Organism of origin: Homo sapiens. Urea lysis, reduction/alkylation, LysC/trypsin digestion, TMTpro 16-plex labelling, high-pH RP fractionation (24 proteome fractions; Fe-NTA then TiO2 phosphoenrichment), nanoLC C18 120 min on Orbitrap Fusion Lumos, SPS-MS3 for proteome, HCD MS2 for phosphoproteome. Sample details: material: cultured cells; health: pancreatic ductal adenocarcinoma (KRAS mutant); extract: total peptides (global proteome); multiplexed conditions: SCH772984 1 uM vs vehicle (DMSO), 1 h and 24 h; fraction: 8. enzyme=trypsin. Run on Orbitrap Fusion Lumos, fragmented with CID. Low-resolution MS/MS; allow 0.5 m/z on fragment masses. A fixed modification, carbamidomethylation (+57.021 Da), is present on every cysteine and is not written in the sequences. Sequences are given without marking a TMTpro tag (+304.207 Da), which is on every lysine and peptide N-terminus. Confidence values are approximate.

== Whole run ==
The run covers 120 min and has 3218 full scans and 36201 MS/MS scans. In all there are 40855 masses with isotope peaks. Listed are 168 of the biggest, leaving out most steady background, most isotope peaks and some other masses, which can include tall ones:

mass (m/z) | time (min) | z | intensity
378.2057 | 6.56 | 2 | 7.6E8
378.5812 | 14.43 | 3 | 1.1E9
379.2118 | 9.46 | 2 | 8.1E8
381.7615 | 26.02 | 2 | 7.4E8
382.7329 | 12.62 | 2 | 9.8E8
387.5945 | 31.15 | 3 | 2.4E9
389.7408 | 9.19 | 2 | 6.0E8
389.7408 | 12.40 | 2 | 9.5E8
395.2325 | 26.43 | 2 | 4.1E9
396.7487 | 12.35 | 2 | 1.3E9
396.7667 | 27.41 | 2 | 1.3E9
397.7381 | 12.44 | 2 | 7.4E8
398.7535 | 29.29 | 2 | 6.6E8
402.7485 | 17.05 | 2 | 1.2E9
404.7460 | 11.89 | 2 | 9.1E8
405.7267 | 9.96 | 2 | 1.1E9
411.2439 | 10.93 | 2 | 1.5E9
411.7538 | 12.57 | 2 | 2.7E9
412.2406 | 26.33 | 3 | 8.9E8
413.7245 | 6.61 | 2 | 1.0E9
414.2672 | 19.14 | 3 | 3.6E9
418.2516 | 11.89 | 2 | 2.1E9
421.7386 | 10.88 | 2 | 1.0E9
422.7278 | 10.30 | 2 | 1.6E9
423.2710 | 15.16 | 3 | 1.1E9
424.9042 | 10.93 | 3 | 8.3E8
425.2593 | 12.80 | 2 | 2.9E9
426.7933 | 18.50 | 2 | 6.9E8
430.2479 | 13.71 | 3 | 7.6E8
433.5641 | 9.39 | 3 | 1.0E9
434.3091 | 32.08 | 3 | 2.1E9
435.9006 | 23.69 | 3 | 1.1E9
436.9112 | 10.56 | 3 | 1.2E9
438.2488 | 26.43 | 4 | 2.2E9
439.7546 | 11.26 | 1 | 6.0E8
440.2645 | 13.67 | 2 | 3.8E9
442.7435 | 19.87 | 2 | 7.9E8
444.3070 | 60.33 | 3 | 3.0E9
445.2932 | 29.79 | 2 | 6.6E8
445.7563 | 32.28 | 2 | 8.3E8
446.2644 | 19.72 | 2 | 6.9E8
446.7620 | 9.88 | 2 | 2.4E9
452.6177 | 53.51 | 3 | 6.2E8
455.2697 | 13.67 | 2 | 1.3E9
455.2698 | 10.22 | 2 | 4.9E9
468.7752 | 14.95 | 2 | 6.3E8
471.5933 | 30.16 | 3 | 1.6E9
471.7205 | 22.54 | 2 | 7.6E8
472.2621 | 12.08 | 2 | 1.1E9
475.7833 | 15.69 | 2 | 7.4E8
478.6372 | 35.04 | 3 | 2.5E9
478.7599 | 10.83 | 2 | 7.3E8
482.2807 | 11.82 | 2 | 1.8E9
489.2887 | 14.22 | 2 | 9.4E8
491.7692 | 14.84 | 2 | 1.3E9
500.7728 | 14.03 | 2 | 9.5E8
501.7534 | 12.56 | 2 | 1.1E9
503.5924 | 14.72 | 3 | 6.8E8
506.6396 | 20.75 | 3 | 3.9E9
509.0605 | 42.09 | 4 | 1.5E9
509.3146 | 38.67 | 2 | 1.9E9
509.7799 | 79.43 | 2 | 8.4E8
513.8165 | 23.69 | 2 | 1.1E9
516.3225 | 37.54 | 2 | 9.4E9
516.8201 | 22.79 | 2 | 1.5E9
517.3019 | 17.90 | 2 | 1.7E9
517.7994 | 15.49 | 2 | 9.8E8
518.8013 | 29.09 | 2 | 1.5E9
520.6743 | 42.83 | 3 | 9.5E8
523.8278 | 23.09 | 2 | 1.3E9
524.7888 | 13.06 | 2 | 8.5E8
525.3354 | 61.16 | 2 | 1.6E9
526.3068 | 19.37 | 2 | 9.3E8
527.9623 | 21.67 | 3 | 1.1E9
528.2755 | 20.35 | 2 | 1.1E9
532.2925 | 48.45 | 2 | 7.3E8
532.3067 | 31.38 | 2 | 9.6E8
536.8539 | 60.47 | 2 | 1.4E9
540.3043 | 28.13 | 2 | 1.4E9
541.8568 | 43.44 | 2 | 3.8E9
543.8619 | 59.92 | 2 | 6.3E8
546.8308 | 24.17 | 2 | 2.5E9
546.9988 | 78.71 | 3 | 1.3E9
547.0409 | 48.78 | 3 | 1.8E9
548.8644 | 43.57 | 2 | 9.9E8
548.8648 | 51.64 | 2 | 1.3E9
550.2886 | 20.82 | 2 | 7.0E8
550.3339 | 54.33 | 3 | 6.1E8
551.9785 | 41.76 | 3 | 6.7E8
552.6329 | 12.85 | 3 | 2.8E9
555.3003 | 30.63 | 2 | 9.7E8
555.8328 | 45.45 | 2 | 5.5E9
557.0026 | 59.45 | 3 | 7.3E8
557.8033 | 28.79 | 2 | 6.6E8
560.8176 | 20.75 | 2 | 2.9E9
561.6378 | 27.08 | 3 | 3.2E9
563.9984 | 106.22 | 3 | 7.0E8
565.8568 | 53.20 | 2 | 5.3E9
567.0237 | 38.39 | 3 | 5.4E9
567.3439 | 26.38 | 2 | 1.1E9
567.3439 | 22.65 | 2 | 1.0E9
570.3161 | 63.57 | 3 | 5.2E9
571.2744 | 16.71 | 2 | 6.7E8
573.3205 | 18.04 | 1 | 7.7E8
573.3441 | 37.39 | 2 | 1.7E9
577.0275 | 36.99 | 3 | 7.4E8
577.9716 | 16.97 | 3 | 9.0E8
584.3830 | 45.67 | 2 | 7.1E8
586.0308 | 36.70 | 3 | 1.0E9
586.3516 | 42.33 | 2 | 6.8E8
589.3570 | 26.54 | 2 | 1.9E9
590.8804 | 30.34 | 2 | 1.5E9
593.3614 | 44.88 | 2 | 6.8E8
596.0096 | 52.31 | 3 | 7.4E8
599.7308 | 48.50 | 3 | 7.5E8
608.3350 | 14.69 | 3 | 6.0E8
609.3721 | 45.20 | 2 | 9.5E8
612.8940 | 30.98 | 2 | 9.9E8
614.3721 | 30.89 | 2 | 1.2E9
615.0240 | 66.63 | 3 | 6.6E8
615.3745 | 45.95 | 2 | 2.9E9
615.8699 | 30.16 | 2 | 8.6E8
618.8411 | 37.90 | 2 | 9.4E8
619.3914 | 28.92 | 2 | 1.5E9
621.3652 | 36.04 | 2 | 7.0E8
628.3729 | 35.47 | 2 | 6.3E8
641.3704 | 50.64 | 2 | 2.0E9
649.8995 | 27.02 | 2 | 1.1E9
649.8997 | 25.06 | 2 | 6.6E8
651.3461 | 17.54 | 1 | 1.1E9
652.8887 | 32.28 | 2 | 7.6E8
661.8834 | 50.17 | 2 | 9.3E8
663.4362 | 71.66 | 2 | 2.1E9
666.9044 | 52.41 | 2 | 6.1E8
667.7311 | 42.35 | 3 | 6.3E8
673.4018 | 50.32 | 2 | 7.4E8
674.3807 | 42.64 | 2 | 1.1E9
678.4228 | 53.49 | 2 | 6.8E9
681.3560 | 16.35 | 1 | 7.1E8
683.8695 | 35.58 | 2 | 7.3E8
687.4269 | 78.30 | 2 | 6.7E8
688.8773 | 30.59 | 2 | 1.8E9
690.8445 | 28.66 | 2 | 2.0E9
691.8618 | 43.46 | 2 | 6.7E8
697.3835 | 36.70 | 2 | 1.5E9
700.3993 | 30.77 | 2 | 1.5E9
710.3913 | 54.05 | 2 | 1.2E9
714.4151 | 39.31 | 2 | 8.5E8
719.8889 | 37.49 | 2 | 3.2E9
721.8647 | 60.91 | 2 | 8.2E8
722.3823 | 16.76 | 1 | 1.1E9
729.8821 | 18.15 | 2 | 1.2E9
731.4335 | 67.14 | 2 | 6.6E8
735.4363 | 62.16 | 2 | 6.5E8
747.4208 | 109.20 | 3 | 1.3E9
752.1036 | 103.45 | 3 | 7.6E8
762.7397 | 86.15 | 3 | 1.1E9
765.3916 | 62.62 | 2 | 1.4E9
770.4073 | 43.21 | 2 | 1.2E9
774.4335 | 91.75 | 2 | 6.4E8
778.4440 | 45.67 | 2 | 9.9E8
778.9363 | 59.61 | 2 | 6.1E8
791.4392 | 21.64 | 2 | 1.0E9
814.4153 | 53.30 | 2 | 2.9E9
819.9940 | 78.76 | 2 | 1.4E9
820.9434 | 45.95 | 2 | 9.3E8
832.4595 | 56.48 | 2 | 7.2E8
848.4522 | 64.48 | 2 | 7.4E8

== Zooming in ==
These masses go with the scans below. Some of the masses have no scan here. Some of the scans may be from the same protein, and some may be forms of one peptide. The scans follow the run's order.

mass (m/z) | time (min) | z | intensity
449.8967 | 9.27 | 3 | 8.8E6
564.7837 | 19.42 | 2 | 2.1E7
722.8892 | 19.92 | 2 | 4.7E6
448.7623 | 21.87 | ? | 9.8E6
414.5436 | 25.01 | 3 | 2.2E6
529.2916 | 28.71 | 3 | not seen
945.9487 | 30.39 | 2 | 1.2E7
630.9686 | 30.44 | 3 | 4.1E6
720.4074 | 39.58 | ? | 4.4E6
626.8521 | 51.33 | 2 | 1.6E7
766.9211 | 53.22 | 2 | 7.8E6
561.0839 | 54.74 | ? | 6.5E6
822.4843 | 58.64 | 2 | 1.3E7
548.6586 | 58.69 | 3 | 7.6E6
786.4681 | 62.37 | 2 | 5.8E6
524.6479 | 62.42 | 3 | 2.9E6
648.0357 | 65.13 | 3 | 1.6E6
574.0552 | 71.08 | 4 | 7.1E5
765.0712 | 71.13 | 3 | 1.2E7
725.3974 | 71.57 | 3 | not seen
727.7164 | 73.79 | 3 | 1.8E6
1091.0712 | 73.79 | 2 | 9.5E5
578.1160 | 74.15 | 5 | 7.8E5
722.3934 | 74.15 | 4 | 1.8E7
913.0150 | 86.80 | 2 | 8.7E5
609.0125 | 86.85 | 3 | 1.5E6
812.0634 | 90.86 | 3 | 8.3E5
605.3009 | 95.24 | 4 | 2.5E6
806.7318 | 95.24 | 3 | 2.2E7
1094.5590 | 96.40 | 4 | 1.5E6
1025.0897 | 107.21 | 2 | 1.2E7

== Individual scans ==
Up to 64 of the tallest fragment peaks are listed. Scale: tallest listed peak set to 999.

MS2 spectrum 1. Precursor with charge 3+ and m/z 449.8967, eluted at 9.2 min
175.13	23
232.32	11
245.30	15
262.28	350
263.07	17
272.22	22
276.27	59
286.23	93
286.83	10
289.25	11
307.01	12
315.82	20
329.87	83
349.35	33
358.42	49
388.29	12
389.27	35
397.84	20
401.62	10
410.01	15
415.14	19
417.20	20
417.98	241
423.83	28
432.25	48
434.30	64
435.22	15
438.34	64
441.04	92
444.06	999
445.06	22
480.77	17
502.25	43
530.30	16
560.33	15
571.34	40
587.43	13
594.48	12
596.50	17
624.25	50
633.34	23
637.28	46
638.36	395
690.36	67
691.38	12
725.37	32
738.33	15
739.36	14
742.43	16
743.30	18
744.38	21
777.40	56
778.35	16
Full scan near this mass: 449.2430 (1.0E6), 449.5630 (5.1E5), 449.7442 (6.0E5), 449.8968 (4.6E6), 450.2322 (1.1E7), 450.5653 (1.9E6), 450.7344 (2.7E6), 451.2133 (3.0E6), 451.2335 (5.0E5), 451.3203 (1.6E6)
Peptide candidates:
1) EHSGMNVNR (0.99)
From: RNA-binding protein 6 (RBM6, P78332)
Explained peaks:
175.13  y1
272.22  y2-NH3
286.23  b2 2+
329.87  b3 2+
349.35  b4-H2O 2+
358.42  b4 2+
389.27  y7 2+
423.83  b5 2+
434.30  b1
435.22  b1 isotope
444.06  parent-H2O 3+
502.25  y4
571.34  b2
633.34  y5
690.36  y6
691.38  y6 isotope
777.40  y7
778.35  y7 isotope

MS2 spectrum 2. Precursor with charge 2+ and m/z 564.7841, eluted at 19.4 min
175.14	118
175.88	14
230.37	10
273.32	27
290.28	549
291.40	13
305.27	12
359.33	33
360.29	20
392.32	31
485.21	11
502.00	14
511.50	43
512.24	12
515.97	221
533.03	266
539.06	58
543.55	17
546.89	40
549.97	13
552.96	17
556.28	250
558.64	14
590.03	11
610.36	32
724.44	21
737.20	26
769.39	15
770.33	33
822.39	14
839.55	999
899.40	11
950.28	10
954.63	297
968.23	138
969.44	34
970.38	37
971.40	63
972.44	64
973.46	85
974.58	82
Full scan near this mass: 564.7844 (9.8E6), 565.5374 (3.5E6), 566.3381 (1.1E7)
Peptide candidates:
1) SFANDDR (0.85)
From: Spermatid perinuclear RNA-binding protein (STRBP, Q96SI9)
Explained peaks:
175.14  y1
273.32  y2-NH3
290.28  y2
392.32  b1
511.50  a2
610.36  b3
724.44  b4
737.20  y6
839.55  b5
954.63  b6

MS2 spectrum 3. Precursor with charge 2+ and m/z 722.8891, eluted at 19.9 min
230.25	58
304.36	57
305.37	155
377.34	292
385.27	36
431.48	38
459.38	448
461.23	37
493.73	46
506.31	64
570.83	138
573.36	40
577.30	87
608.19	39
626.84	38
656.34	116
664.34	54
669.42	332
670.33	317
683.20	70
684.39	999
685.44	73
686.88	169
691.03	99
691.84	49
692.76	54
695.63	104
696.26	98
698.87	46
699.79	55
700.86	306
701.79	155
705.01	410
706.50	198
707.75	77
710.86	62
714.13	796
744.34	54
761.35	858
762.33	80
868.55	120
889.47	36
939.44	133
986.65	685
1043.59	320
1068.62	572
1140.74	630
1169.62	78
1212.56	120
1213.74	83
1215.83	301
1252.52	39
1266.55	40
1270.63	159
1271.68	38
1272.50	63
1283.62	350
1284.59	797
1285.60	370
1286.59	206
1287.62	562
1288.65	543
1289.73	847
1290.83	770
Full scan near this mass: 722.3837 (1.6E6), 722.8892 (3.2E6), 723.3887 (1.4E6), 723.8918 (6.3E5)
Peptide candidates:
1) PGPQPSAETTR (0.99)
From: Beta-arrestin-2 (ARRB2, P32121)
Explained peaks:
377.34  y3
431.48  a2
459.38  b2
493.73  y9 2+
506.31  y4
577.30  y5
656.34  a4
664.34  y6
684.39  b4
685.44  b4 isotope
714.13  parent-H2O 2+
744.34  y7-NH3
761.35  y7
762.33  y7 isotope
868.55  b6
889.47  y8
939.44  b7
986.65  y9
1043.59  y10
1068.62  b8
1169.62  b9
1270.63  b10
1271.68  b10 isotope

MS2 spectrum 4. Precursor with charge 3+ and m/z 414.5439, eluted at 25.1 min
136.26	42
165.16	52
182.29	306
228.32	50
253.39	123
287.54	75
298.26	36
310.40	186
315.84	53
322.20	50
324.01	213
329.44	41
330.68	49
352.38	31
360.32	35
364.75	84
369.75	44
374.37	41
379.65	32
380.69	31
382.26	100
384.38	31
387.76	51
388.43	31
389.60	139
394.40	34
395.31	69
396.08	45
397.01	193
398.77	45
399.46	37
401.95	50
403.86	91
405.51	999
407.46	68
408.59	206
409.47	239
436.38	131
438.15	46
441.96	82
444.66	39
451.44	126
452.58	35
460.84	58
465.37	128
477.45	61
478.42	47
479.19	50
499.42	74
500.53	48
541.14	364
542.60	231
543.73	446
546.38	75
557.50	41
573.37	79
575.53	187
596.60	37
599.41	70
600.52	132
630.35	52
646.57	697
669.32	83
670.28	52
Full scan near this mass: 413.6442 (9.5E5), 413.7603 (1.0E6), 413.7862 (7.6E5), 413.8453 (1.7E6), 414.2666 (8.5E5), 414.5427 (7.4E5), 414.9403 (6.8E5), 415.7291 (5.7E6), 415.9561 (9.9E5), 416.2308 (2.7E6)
Peptide candidates:
1) CFGHNFR (0.90)
From: Transmembrane protein 62 (TMEM62, Q0P6H9)
Explained peaks:
322.20  y2
389.60  y6 2+
403.86  b4 2+
408.59  parent-H2O 3+
436.38  y3
465.37  b1
573.37  y4
630.35  y5
669.32  b3

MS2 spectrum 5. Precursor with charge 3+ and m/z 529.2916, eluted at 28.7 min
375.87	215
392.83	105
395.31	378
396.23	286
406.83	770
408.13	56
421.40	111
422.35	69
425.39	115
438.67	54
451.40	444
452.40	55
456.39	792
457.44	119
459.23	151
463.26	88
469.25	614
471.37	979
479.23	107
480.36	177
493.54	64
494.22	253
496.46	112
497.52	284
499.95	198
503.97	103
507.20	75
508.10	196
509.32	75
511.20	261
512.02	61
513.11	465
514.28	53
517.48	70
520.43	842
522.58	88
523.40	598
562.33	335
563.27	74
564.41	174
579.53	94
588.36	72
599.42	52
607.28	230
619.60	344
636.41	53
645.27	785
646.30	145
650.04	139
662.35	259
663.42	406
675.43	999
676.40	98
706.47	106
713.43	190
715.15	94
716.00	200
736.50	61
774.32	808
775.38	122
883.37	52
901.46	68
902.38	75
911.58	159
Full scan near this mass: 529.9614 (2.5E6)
Peptide candidates:
1) SAVLHEGEGNIR (0.99)
From: Vacuolar protein sorting-associated protein 41 homolog (VPS41, P49754)
Explained peaks:
406.83  b5 2+
456.39  y8 2+
459.23  y4
463.26  b2
471.37  b6 2+
499.95  b7 2+
513.11  y9 2+
523.40  parent-H2O 3+
562.33  b3 or y10 2+
564.41  b8 2+
588.36  y5
645.27  y6
646.30  y6 isotope
650.04  b10 2+
675.43  b4
676.40  b4 isotope
706.47  b11 2+
774.32  y7
775.38  y7 isotope
911.58  y8

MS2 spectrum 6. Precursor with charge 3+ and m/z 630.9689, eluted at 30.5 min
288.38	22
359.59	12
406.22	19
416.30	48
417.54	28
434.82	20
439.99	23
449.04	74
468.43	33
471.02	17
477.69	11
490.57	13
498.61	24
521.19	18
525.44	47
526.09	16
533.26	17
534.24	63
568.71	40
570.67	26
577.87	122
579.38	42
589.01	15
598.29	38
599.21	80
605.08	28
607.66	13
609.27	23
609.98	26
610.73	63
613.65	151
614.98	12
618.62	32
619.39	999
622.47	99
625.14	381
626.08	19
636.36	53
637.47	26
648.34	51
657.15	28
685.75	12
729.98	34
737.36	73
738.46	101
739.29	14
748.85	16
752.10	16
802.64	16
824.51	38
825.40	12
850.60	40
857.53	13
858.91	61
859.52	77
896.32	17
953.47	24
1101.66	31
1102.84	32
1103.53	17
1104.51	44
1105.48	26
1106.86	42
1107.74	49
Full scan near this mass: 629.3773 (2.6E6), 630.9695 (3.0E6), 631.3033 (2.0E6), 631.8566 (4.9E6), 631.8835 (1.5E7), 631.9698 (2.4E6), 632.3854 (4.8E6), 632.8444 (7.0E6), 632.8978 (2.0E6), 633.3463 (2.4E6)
Peptide candidates:
1) AESCGSGNSTGYQIR (0.99)
From: ATP-dependent DNA/RNA helicase DHX36 (DHX36, Q9H2U1)
Explained peaks:
288.38  y2
416.30  y3
534.24  b8 2+
577.87  b9 2+
579.38  y4
619.39  b10-H2O 2+ or y5-NH3
625.14  parent-H2O 3+
636.36  y5
637.47  y5 isotope
737.36  y6
738.46  b12 2+
824.51  y7
825.40  y7 isotope
858.91  b14 2+
953.47  b7

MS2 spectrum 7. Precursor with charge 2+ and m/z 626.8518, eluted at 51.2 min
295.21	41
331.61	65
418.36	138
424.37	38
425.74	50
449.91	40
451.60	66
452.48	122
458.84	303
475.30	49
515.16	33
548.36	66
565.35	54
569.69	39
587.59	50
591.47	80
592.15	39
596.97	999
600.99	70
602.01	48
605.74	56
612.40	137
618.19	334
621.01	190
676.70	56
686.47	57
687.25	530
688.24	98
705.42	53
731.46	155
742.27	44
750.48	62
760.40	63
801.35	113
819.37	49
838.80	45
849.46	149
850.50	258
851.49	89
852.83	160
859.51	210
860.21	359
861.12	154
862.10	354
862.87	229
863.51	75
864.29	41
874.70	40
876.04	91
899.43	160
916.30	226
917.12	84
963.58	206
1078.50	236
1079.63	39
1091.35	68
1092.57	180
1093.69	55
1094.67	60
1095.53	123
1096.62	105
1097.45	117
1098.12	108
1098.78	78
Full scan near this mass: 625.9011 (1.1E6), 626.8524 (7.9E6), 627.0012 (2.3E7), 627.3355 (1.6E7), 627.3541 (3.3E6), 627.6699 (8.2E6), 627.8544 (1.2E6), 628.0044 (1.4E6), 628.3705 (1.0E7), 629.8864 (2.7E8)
Peptide candidates:
1) FLANVNDR (0.80)
From: High affinity cationic amino acid transporter 1 (SLC7A1, P30825), if the peptide is right
Explained peaks:
424.37  a1
565.35  b2
618.19  parent-H2O 2+
750.48  b4
801.35  y7
849.46  b5
963.58  b6
1078.50  b7
1079.63  b7 isotope

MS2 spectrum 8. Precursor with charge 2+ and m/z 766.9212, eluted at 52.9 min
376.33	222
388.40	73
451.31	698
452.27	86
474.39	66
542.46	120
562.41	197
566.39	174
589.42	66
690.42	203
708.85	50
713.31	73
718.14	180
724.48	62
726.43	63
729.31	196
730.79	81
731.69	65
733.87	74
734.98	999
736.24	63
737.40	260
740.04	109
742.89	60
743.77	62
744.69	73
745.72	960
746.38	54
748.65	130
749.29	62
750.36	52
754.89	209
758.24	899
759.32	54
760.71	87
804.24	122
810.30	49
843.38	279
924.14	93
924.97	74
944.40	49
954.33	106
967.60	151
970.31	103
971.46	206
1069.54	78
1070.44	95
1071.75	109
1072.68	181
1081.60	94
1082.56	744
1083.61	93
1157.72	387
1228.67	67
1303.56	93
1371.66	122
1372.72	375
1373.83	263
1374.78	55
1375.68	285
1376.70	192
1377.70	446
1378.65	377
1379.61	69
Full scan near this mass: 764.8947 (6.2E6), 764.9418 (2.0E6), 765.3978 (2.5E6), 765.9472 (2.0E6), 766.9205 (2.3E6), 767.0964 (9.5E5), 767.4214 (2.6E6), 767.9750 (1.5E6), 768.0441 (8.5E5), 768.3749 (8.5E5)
Peptide candidates:
1) AWQNYDK (0.99)
From: Kinetochore-associated protein 1 (KNTC1, P50748)
Explained peaks:
376.33  b1
451.31  y1
452.27  y1 isotope
562.41  b2
566.39  y2
690.42  b3
729.31  y3
758.24  parent-H2O 2+
843.38  y4
967.60  b5
971.46  y5
1082.56  b6
1083.61  b6 isotope
1157.72  y6

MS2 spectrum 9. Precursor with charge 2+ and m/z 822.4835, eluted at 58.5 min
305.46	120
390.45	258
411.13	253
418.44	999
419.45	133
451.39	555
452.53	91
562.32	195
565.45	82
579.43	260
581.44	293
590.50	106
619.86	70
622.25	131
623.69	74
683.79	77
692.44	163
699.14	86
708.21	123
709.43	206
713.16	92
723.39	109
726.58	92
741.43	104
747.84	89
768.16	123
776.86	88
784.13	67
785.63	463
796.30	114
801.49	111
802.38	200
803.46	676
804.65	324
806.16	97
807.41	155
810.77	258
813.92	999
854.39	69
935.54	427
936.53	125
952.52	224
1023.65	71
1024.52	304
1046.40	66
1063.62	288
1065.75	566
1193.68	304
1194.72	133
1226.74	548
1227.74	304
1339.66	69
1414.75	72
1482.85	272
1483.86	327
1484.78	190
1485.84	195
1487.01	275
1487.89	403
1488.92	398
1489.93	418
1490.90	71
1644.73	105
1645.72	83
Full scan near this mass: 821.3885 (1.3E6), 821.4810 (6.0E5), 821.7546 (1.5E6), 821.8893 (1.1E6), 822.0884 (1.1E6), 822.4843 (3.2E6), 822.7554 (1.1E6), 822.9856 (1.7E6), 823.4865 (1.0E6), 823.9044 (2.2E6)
Peptide candidates:
1) LYQDQLQK (0.99)
From: Torsin-1B (TOR1B, O14657)
Explained peaks:
390.45  a1
411.13  y4 2+
418.44  b1
419.45  b1 isotope
451.39  y1
452.53  y1 isotope
562.32  y2-NH3
579.43  y2
581.44  b2
692.44  b3-NH3 or y3
709.43  b3
807.41  b4-NH3
813.92  parent-H2O 2+
935.54  y5
936.53  y5 isotope
952.52  b5
1063.62  y6
1065.75  b6
1193.68  b7
1194.72  b7 isotope
1226.74  y7
1227.74  y7 isotope

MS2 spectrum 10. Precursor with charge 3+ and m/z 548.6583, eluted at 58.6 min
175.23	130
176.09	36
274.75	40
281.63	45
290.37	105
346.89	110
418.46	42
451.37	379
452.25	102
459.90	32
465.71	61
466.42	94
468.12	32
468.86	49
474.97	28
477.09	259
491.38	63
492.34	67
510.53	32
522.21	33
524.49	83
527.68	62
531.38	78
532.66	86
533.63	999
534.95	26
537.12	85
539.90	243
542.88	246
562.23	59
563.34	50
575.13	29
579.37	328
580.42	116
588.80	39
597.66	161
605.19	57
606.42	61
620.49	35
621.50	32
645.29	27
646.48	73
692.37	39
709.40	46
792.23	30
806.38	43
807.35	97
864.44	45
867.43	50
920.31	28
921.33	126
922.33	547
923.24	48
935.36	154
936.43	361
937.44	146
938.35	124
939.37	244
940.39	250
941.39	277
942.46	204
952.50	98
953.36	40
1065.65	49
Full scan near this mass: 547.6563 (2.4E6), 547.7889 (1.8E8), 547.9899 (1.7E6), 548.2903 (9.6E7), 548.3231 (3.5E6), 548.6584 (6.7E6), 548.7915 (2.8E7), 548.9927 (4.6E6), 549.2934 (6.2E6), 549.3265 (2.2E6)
Same neutral mass as scan 9, in a different charge state and at about the same time. Recurring here: scan 9's b1, b3, b5, b6, y1, y2 and y5.
Peptide candidates:
1) LYQDQLQK (0.99)
From: Torsin-1B (TOR1B, O14657)
Explained peaks:
290.37  y2 2+
346.89  y3 2+
418.46  b1
451.37  y1
452.25  y1 isotope
477.09  b5 2+
524.49  b6-H2O 2+
532.66  y6 2+
533.63  b6 2+
542.88  parent-H2O 3+
579.37  y2
580.42  y2 isotope
597.66  b7 2+
709.40  b3
935.36  y5
952.50  b5
953.36  b5 isotope
1065.65  b6

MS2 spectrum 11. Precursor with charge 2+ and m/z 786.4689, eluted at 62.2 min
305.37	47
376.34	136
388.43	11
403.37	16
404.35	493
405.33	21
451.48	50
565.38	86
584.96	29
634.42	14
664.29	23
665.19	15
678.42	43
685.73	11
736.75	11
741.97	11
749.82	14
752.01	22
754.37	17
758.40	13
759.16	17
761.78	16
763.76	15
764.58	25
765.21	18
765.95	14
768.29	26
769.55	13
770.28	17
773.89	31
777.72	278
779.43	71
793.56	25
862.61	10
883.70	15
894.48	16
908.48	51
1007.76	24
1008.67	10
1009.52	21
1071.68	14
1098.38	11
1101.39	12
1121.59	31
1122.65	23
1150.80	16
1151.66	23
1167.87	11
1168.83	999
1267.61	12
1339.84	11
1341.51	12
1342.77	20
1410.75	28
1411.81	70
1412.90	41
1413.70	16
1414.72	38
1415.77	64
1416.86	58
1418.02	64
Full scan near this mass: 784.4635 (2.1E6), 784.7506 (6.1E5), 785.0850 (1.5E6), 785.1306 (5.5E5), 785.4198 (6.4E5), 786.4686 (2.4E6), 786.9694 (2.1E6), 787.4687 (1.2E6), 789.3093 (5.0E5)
Peptide candidates:
1) VPYETLNK (0.99)
From: E3 ubiquitin-protein transferase MAEA (MAEA, Q7L5Y9)
Explained peaks:
376.34  a1
404.35  b1
405.33  b1 isotope
451.48  y1
565.38  y2
584.96  y7 2+
664.29  b3
678.42  y3
777.72  parent-H2O 2+
779.43  y4
793.56  b4
908.48  y5
1007.76  b6
1008.67  b6 isotope
1121.59  b7
1122.65  b7 isotope
1151.66  y7-NH3
1168.83  y7

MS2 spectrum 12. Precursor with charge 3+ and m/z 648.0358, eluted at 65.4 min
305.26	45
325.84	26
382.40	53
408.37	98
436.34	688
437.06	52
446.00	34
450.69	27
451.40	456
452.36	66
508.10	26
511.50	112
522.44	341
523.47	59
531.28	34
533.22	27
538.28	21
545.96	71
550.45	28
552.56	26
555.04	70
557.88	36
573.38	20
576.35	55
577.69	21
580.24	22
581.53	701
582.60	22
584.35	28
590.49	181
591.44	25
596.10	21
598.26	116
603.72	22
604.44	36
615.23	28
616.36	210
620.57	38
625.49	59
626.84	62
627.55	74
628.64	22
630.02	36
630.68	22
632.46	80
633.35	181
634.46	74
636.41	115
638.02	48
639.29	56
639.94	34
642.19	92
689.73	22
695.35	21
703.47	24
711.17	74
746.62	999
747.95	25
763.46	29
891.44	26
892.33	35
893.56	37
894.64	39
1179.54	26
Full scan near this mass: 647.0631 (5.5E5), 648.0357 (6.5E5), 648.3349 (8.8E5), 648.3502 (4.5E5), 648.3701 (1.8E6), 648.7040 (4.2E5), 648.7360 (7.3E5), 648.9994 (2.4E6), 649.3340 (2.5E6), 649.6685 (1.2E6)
Peptide candidates:
1) TVQEQMSALQAK (0.99)
From: Kinesin-like protein KIF15 (KIF15, Q9NS87)
Explained peaks:
451.40  y1
452.36  y1 isotope
511.50  b6 2+
522.44  y2
523.47  y2 isotope
581.53  b8-H2O 2+
590.49  b8 2+
616.36  b3-NH3
632.46  y3-H2O
633.35  b3
634.46  b3 isotope
642.19  parent-H2O 3+
746.62  b11 2+
763.46  y4
1179.54  b8

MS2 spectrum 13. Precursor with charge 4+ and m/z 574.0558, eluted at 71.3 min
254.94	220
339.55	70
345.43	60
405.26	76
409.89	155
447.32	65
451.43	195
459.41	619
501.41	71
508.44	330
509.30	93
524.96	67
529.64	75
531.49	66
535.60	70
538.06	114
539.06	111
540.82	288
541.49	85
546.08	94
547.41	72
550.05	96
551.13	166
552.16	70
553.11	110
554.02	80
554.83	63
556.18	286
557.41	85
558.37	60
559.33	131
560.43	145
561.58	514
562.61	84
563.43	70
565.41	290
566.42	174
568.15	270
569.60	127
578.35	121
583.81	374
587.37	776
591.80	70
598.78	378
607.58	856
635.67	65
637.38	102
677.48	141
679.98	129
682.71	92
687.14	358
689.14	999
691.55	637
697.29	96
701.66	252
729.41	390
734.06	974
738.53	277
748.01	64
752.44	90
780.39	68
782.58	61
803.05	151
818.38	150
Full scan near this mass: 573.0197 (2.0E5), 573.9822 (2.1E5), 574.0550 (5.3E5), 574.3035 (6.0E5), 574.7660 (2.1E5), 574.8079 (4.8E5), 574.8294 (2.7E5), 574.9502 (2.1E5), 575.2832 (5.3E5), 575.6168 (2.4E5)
Peptide candidates:
1) AALEEVYPDLTPEETRR (0.98)
From: 5'-3' exoribonuclease 2 (XRN2, Q9H0D6)
Explained peaks:
447.32  b2
501.41  y8 2+
560.43  b3
569.60  parent-H2O 4+
607.58  y10 2+
689.14  y11 2+ or b4
738.53  y12 2+
803.05  y13 2+
818.38  b5

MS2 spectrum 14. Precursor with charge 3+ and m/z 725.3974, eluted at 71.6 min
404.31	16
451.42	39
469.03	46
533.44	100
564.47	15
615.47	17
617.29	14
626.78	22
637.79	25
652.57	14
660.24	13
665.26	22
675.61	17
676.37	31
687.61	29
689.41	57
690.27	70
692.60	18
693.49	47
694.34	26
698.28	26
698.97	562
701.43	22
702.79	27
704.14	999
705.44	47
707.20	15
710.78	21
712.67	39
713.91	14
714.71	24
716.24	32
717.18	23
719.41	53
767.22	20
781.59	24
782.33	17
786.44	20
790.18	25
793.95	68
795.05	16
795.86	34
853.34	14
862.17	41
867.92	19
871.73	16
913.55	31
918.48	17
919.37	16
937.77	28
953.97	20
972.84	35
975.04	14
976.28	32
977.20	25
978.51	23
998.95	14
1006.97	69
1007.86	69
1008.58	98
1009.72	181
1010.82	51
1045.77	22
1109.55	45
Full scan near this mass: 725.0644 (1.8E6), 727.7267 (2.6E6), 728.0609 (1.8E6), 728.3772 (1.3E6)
Peptide candidates: no reliable match

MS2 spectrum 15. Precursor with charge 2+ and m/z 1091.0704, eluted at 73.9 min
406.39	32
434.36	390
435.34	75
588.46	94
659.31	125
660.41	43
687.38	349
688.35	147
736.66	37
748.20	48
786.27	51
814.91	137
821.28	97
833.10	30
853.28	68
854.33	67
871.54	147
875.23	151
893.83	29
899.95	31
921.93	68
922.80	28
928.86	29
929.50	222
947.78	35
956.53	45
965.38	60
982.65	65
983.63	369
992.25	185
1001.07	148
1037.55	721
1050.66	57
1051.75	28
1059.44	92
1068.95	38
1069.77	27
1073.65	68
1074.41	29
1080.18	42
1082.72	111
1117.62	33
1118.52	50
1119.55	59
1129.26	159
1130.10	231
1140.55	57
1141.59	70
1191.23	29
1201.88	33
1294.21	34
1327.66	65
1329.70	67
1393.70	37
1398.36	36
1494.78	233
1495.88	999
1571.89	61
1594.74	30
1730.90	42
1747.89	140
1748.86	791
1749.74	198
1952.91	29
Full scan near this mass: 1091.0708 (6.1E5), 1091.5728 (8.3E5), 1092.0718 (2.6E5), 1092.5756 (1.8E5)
Peptide candidates:
1) EPGVPASVSTVSYGELER (0.90)
From: Isoform 2 of Myosin-14 (MYH14, Q7Z406-2)
Explained peaks:
406.39  a1
434.36  b1
435.34  b1 isotope
588.46  b3
659.31  a4
687.38  b4
688.35  b4 isotope
853.28  y7
1140.55  y10
1494.78  y14
1730.90  y17-NH3
1747.89  y17

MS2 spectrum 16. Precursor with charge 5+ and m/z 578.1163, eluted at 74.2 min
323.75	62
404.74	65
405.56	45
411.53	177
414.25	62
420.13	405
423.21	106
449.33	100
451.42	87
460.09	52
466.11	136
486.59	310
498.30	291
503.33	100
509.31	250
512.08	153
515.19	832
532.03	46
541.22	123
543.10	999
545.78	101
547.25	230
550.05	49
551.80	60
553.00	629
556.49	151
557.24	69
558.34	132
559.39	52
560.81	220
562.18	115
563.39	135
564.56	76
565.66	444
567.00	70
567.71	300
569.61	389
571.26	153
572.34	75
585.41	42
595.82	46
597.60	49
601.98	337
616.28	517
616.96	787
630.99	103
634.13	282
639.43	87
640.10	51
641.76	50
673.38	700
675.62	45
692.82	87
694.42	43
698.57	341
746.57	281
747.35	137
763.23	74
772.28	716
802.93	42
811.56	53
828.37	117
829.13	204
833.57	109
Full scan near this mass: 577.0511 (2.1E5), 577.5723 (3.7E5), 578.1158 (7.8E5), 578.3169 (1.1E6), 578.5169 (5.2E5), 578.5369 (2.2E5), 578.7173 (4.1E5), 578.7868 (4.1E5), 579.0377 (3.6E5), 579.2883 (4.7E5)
Peptide candidates:
1) TKPSDEEM[Oxidation]LFIYGHYK (0.99)
From: Acyl-CoA-binding protein (DBI, P07108)
Explained peaks:
420.13  b2 2+
451.42  y1
512.08  b4 2+
541.22  y10 3+
543.10  y6 2+
569.61  b5 2+
634.13  b6 2+
673.38  y8 2+
698.57  b7 2+
746.57  y9 2+
772.28  b8 2+
828.37  b9 2+

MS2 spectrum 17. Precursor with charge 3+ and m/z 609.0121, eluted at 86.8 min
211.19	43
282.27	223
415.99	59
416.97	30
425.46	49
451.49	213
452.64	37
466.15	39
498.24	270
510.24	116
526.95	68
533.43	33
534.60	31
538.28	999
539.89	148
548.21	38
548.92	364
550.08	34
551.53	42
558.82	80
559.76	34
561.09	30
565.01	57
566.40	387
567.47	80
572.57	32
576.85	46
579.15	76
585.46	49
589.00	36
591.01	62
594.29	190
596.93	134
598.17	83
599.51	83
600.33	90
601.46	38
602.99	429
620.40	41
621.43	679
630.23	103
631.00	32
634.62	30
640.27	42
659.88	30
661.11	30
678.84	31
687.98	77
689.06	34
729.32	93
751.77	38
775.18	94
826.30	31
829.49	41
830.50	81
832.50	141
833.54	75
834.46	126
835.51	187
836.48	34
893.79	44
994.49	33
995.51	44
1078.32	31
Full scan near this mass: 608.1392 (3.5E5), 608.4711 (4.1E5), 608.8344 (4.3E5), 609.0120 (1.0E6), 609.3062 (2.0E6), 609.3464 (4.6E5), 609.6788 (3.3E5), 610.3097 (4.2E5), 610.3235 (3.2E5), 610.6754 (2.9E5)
Peptide candidates:
1) TLAELYTYDK (0.98)
From: Vacuolar protein sorting-associated protein 41 homolog (VPS41, P49754)
Explained peaks:
451.49  y1
452.64  y1 isotope
498.24  b6 2+
539.89  b7-H2O 2+
548.92  b7 2+
566.40  y2
567.47  y2 isotope
602.99  parent-H2O 3+
621.43  b8-H2O 2+
630.23  b8 2+
687.98  b9 2+
729.32  y3
830.50  y4
832.50  b5
833.54  b5 isotope
995.51  b6

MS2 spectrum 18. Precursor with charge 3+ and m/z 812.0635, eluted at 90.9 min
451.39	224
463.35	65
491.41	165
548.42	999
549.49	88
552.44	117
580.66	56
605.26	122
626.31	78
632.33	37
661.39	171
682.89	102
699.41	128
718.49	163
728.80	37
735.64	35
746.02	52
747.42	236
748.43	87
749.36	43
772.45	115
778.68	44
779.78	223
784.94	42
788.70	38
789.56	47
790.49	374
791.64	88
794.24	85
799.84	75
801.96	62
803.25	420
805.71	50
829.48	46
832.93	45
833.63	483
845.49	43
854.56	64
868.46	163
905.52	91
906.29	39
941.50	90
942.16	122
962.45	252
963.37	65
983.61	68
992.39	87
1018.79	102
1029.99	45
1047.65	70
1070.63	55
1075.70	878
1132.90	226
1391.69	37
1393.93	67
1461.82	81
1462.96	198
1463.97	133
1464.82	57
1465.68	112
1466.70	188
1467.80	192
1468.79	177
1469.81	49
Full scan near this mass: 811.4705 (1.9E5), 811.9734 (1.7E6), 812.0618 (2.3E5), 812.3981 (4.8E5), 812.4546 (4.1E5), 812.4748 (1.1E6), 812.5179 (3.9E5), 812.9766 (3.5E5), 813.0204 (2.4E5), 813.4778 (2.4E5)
Peptide candidates:
1) EEEHDCFLEEIM[Oxidation]TK (0.99)
From: Inosine-5'-monophosphate dehydrogenase 2 (IMPDH2, P12268)
Explained peaks:
451.39  y1
552.44  y2
626.31  b7 2+
682.89  b8 2+
699.41  y3
746.02  y9 2+
747.42  b9 2+
803.25  y10 2+
829.48  b4
868.46  b11 2+
941.50  y5
942.16  b12 2+
983.61  b13-H2O 2+
1070.63  y6

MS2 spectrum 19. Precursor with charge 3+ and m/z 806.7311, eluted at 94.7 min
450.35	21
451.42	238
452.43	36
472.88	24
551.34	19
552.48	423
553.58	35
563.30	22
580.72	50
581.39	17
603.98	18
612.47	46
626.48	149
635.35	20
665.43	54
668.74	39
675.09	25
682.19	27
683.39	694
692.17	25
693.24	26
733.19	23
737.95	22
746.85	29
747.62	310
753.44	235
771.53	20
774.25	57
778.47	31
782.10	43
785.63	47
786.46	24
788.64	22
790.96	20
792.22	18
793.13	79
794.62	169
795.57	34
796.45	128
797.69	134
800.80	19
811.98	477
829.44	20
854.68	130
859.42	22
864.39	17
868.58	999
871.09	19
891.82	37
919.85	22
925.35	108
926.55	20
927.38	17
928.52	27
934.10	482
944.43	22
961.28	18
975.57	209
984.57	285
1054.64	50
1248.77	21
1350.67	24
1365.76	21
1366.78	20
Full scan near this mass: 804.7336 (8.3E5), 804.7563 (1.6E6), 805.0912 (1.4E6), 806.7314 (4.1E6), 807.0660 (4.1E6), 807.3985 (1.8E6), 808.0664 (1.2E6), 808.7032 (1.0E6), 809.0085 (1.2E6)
Against scan 18, the neutral mass is about 16.00 Da lighter. Shared peaks include scan 18's b4, b7 2+, b9 2+, b11 2+, y1 and y2. Shifted by that mass, divided by the ion's charge: that scan's b12 2+ to 934.10, y3 to 683.39, y6 to 1054.64, y9 2+ to 737.95.
Peptide candidates:
1) EEEHDCFLEEIMTK (0.99)
From: Inosine-5'-monophosphate dehydrogenase 2 (IMPDH2, P12268)
Explained peaks:
451.42  y1
452.43  y1 isotope
472.88  b5 2+
552.48  y2
553.58  y2 isotope
563.30  b2
626.48  b7 2+
665.43  y3-H2O
683.39  y3
737.95  y9 2+
747.62  b9 2+
778.47  y4-H2O
796.45  y4
811.98  b10 2+
829.44  b4
868.58  b11 2+
925.35  y5 or b12-H2O 2+
928.52  y12 2+
934.10  b12 2+
944.43  b5
975.57  b13-H2O 2+
984.57  b13 2+
1054.64  y6

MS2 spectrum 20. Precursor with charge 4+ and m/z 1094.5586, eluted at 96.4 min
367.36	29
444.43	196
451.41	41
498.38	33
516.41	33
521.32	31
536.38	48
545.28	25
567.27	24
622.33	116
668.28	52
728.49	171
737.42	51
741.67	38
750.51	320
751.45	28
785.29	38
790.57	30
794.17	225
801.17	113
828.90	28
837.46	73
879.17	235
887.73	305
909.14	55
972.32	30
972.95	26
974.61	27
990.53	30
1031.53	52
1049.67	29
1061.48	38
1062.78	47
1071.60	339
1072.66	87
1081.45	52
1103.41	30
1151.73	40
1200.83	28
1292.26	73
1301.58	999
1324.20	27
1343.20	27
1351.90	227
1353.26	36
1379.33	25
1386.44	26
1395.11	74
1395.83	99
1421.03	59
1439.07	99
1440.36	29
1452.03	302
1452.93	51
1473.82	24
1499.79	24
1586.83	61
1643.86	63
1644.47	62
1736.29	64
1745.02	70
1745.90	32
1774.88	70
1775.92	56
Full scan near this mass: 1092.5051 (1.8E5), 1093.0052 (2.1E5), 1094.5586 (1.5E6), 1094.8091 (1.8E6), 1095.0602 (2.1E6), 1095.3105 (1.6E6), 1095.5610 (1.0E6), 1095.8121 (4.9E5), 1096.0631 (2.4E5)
Peptide candidates:
1) TDTPPSSVPTSVISTPSTEEIQSETPGDAQGSPPELK (0.90)
From: Chromatin assembly factor 1 subunit B (CHAF1B, Q13112)
Explained peaks:
444.43  y5 2+
451.41  y1
516.41  y7 2+
521.32  b2
622.33  b3
728.49  b12-H2O 2+
750.51  y12 2+
790.57  y4
794.17  b13 2+
801.17  y13 2+
879.17  b15-H2O 2+
887.73  y5
909.14  y15 2+
972.95  y16 2+
974.61  y6
990.53  b7
1031.53  y7
1071.60  b8-H2O
1072.66  b8-H2O isotope
1301.58  y22 2+
1351.90  y23 2+
1379.33  b24-H2O 2+
1395.11  y24 2+
1439.07  b25 2+
1452.03  y25 2+
1473.82  b12
1499.79  y12
1586.83  b13
1643.86  y29 2+
1745.02  b32 2+
1774.88  b15
1775.92  b15 isotope

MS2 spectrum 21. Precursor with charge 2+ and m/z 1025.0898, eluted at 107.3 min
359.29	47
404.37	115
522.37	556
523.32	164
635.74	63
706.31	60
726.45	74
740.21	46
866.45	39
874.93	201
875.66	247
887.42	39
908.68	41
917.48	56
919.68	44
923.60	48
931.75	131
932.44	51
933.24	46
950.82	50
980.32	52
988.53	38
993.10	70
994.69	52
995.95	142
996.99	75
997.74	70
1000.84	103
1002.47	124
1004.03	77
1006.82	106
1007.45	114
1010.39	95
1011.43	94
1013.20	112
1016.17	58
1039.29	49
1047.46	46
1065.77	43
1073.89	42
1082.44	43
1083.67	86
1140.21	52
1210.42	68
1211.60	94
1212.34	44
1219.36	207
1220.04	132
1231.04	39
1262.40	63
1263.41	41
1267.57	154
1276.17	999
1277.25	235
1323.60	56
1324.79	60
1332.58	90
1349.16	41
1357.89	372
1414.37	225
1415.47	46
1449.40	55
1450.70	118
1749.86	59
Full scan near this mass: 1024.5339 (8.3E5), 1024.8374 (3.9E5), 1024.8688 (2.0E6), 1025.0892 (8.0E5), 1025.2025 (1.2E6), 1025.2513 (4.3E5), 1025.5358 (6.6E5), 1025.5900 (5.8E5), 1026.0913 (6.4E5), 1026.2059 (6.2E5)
Peptide candidates:
1) SINSILDYISTSK (0.55)
From: COP9 signalosome complex subunit 2 (COPS2, P61201), if the peptide is right
Explained peaks:
706.31  b4
726.45  y4
932.44  b6
1002.47  y6
1016.17  parent-H2O 2+
1047.46  b7
1323.60  b9

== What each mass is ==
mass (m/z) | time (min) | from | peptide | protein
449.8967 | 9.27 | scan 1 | EHSGMNVNR | RBM6
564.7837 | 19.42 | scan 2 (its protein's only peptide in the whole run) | SFANDDR | STRBP (rests on one peptide)
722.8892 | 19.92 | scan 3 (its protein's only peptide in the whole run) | PGPQPSAETTR | ARRB2 (rests on one peptide)
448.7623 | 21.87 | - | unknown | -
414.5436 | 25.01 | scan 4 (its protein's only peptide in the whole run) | CFGHNFR | TMEM62 (rests on one peptide)
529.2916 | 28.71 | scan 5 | SAVLHEGEGNIR | VPS41
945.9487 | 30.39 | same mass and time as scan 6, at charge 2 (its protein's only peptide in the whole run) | AESCGSGNSTGYQIR | DHX36 (rests on one peptide)
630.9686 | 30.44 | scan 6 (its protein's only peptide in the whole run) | AESCGSGNSTGYQIR | DHX36 (rests on one peptide)
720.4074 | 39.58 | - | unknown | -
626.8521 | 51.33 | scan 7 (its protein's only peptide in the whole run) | FLANVNDR (uncertain) | SLC7A1, if the peptide is right (rests on one peptide)
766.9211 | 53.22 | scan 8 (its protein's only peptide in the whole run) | AWQNYDK | KNTC1 (rests on one peptide)
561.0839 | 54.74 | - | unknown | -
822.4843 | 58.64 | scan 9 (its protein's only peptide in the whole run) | LYQDQLQK | TOR1B (rests on one peptide)
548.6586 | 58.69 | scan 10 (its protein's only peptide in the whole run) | LYQDQLQK | TOR1B (rests on one peptide)
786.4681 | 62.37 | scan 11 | VPYETLNK | MAEA
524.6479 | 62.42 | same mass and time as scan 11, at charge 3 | VPYETLNK | MAEA
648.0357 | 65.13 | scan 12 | TVQEQMSALQAK | KIF15
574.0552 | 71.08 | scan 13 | AALEEVYPDLTPEETRR | XRN2
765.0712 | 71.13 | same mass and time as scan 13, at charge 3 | AALEEVYPDLTPEETRR | XRN2
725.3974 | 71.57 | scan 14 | unknown | -
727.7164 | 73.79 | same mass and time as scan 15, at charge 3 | EPGVPASVSTVSYGELER | MYH14
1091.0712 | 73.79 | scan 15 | EPGVPASVSTVSYGELER | MYH14
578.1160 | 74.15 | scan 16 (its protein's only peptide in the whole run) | TKPSDEEM[Oxidation]LFIYGHYK | DBI (rests on one peptide)
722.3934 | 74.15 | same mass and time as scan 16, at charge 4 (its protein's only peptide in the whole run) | TKPSDEEM[Oxidation]LFIYGHYK | DBI (rests on one peptide)
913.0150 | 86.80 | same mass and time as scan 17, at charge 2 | TLAELYTYDK | VPS41
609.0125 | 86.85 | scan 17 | TLAELYTYDK | VPS41
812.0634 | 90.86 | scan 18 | EEEHDCFLEEIM[Oxidation]TK | IMPDH2
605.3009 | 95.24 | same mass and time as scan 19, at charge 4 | EEEHDCFLEEIMTK | IMPDH2
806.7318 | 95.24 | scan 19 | EEEHDCFLEEIMTK | IMPDH2
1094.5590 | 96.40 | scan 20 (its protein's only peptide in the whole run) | TDTPPSSVPTSVISTPSTEEIQSETPGDAQGSPPELK | CHAF1B (rests on one peptide)
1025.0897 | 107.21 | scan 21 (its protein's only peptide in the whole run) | SINSILDYISTSK (uncertain) | COPS2, if the peptide is right (rests on one peptide)

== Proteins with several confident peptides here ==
- Scans 5 and 17: 2 peptides of Vacuolar protein sorting-associated protein 41 homolog (VPS41, P49754). These scans cover residues 164-175 and 513-522 of its 854 residues.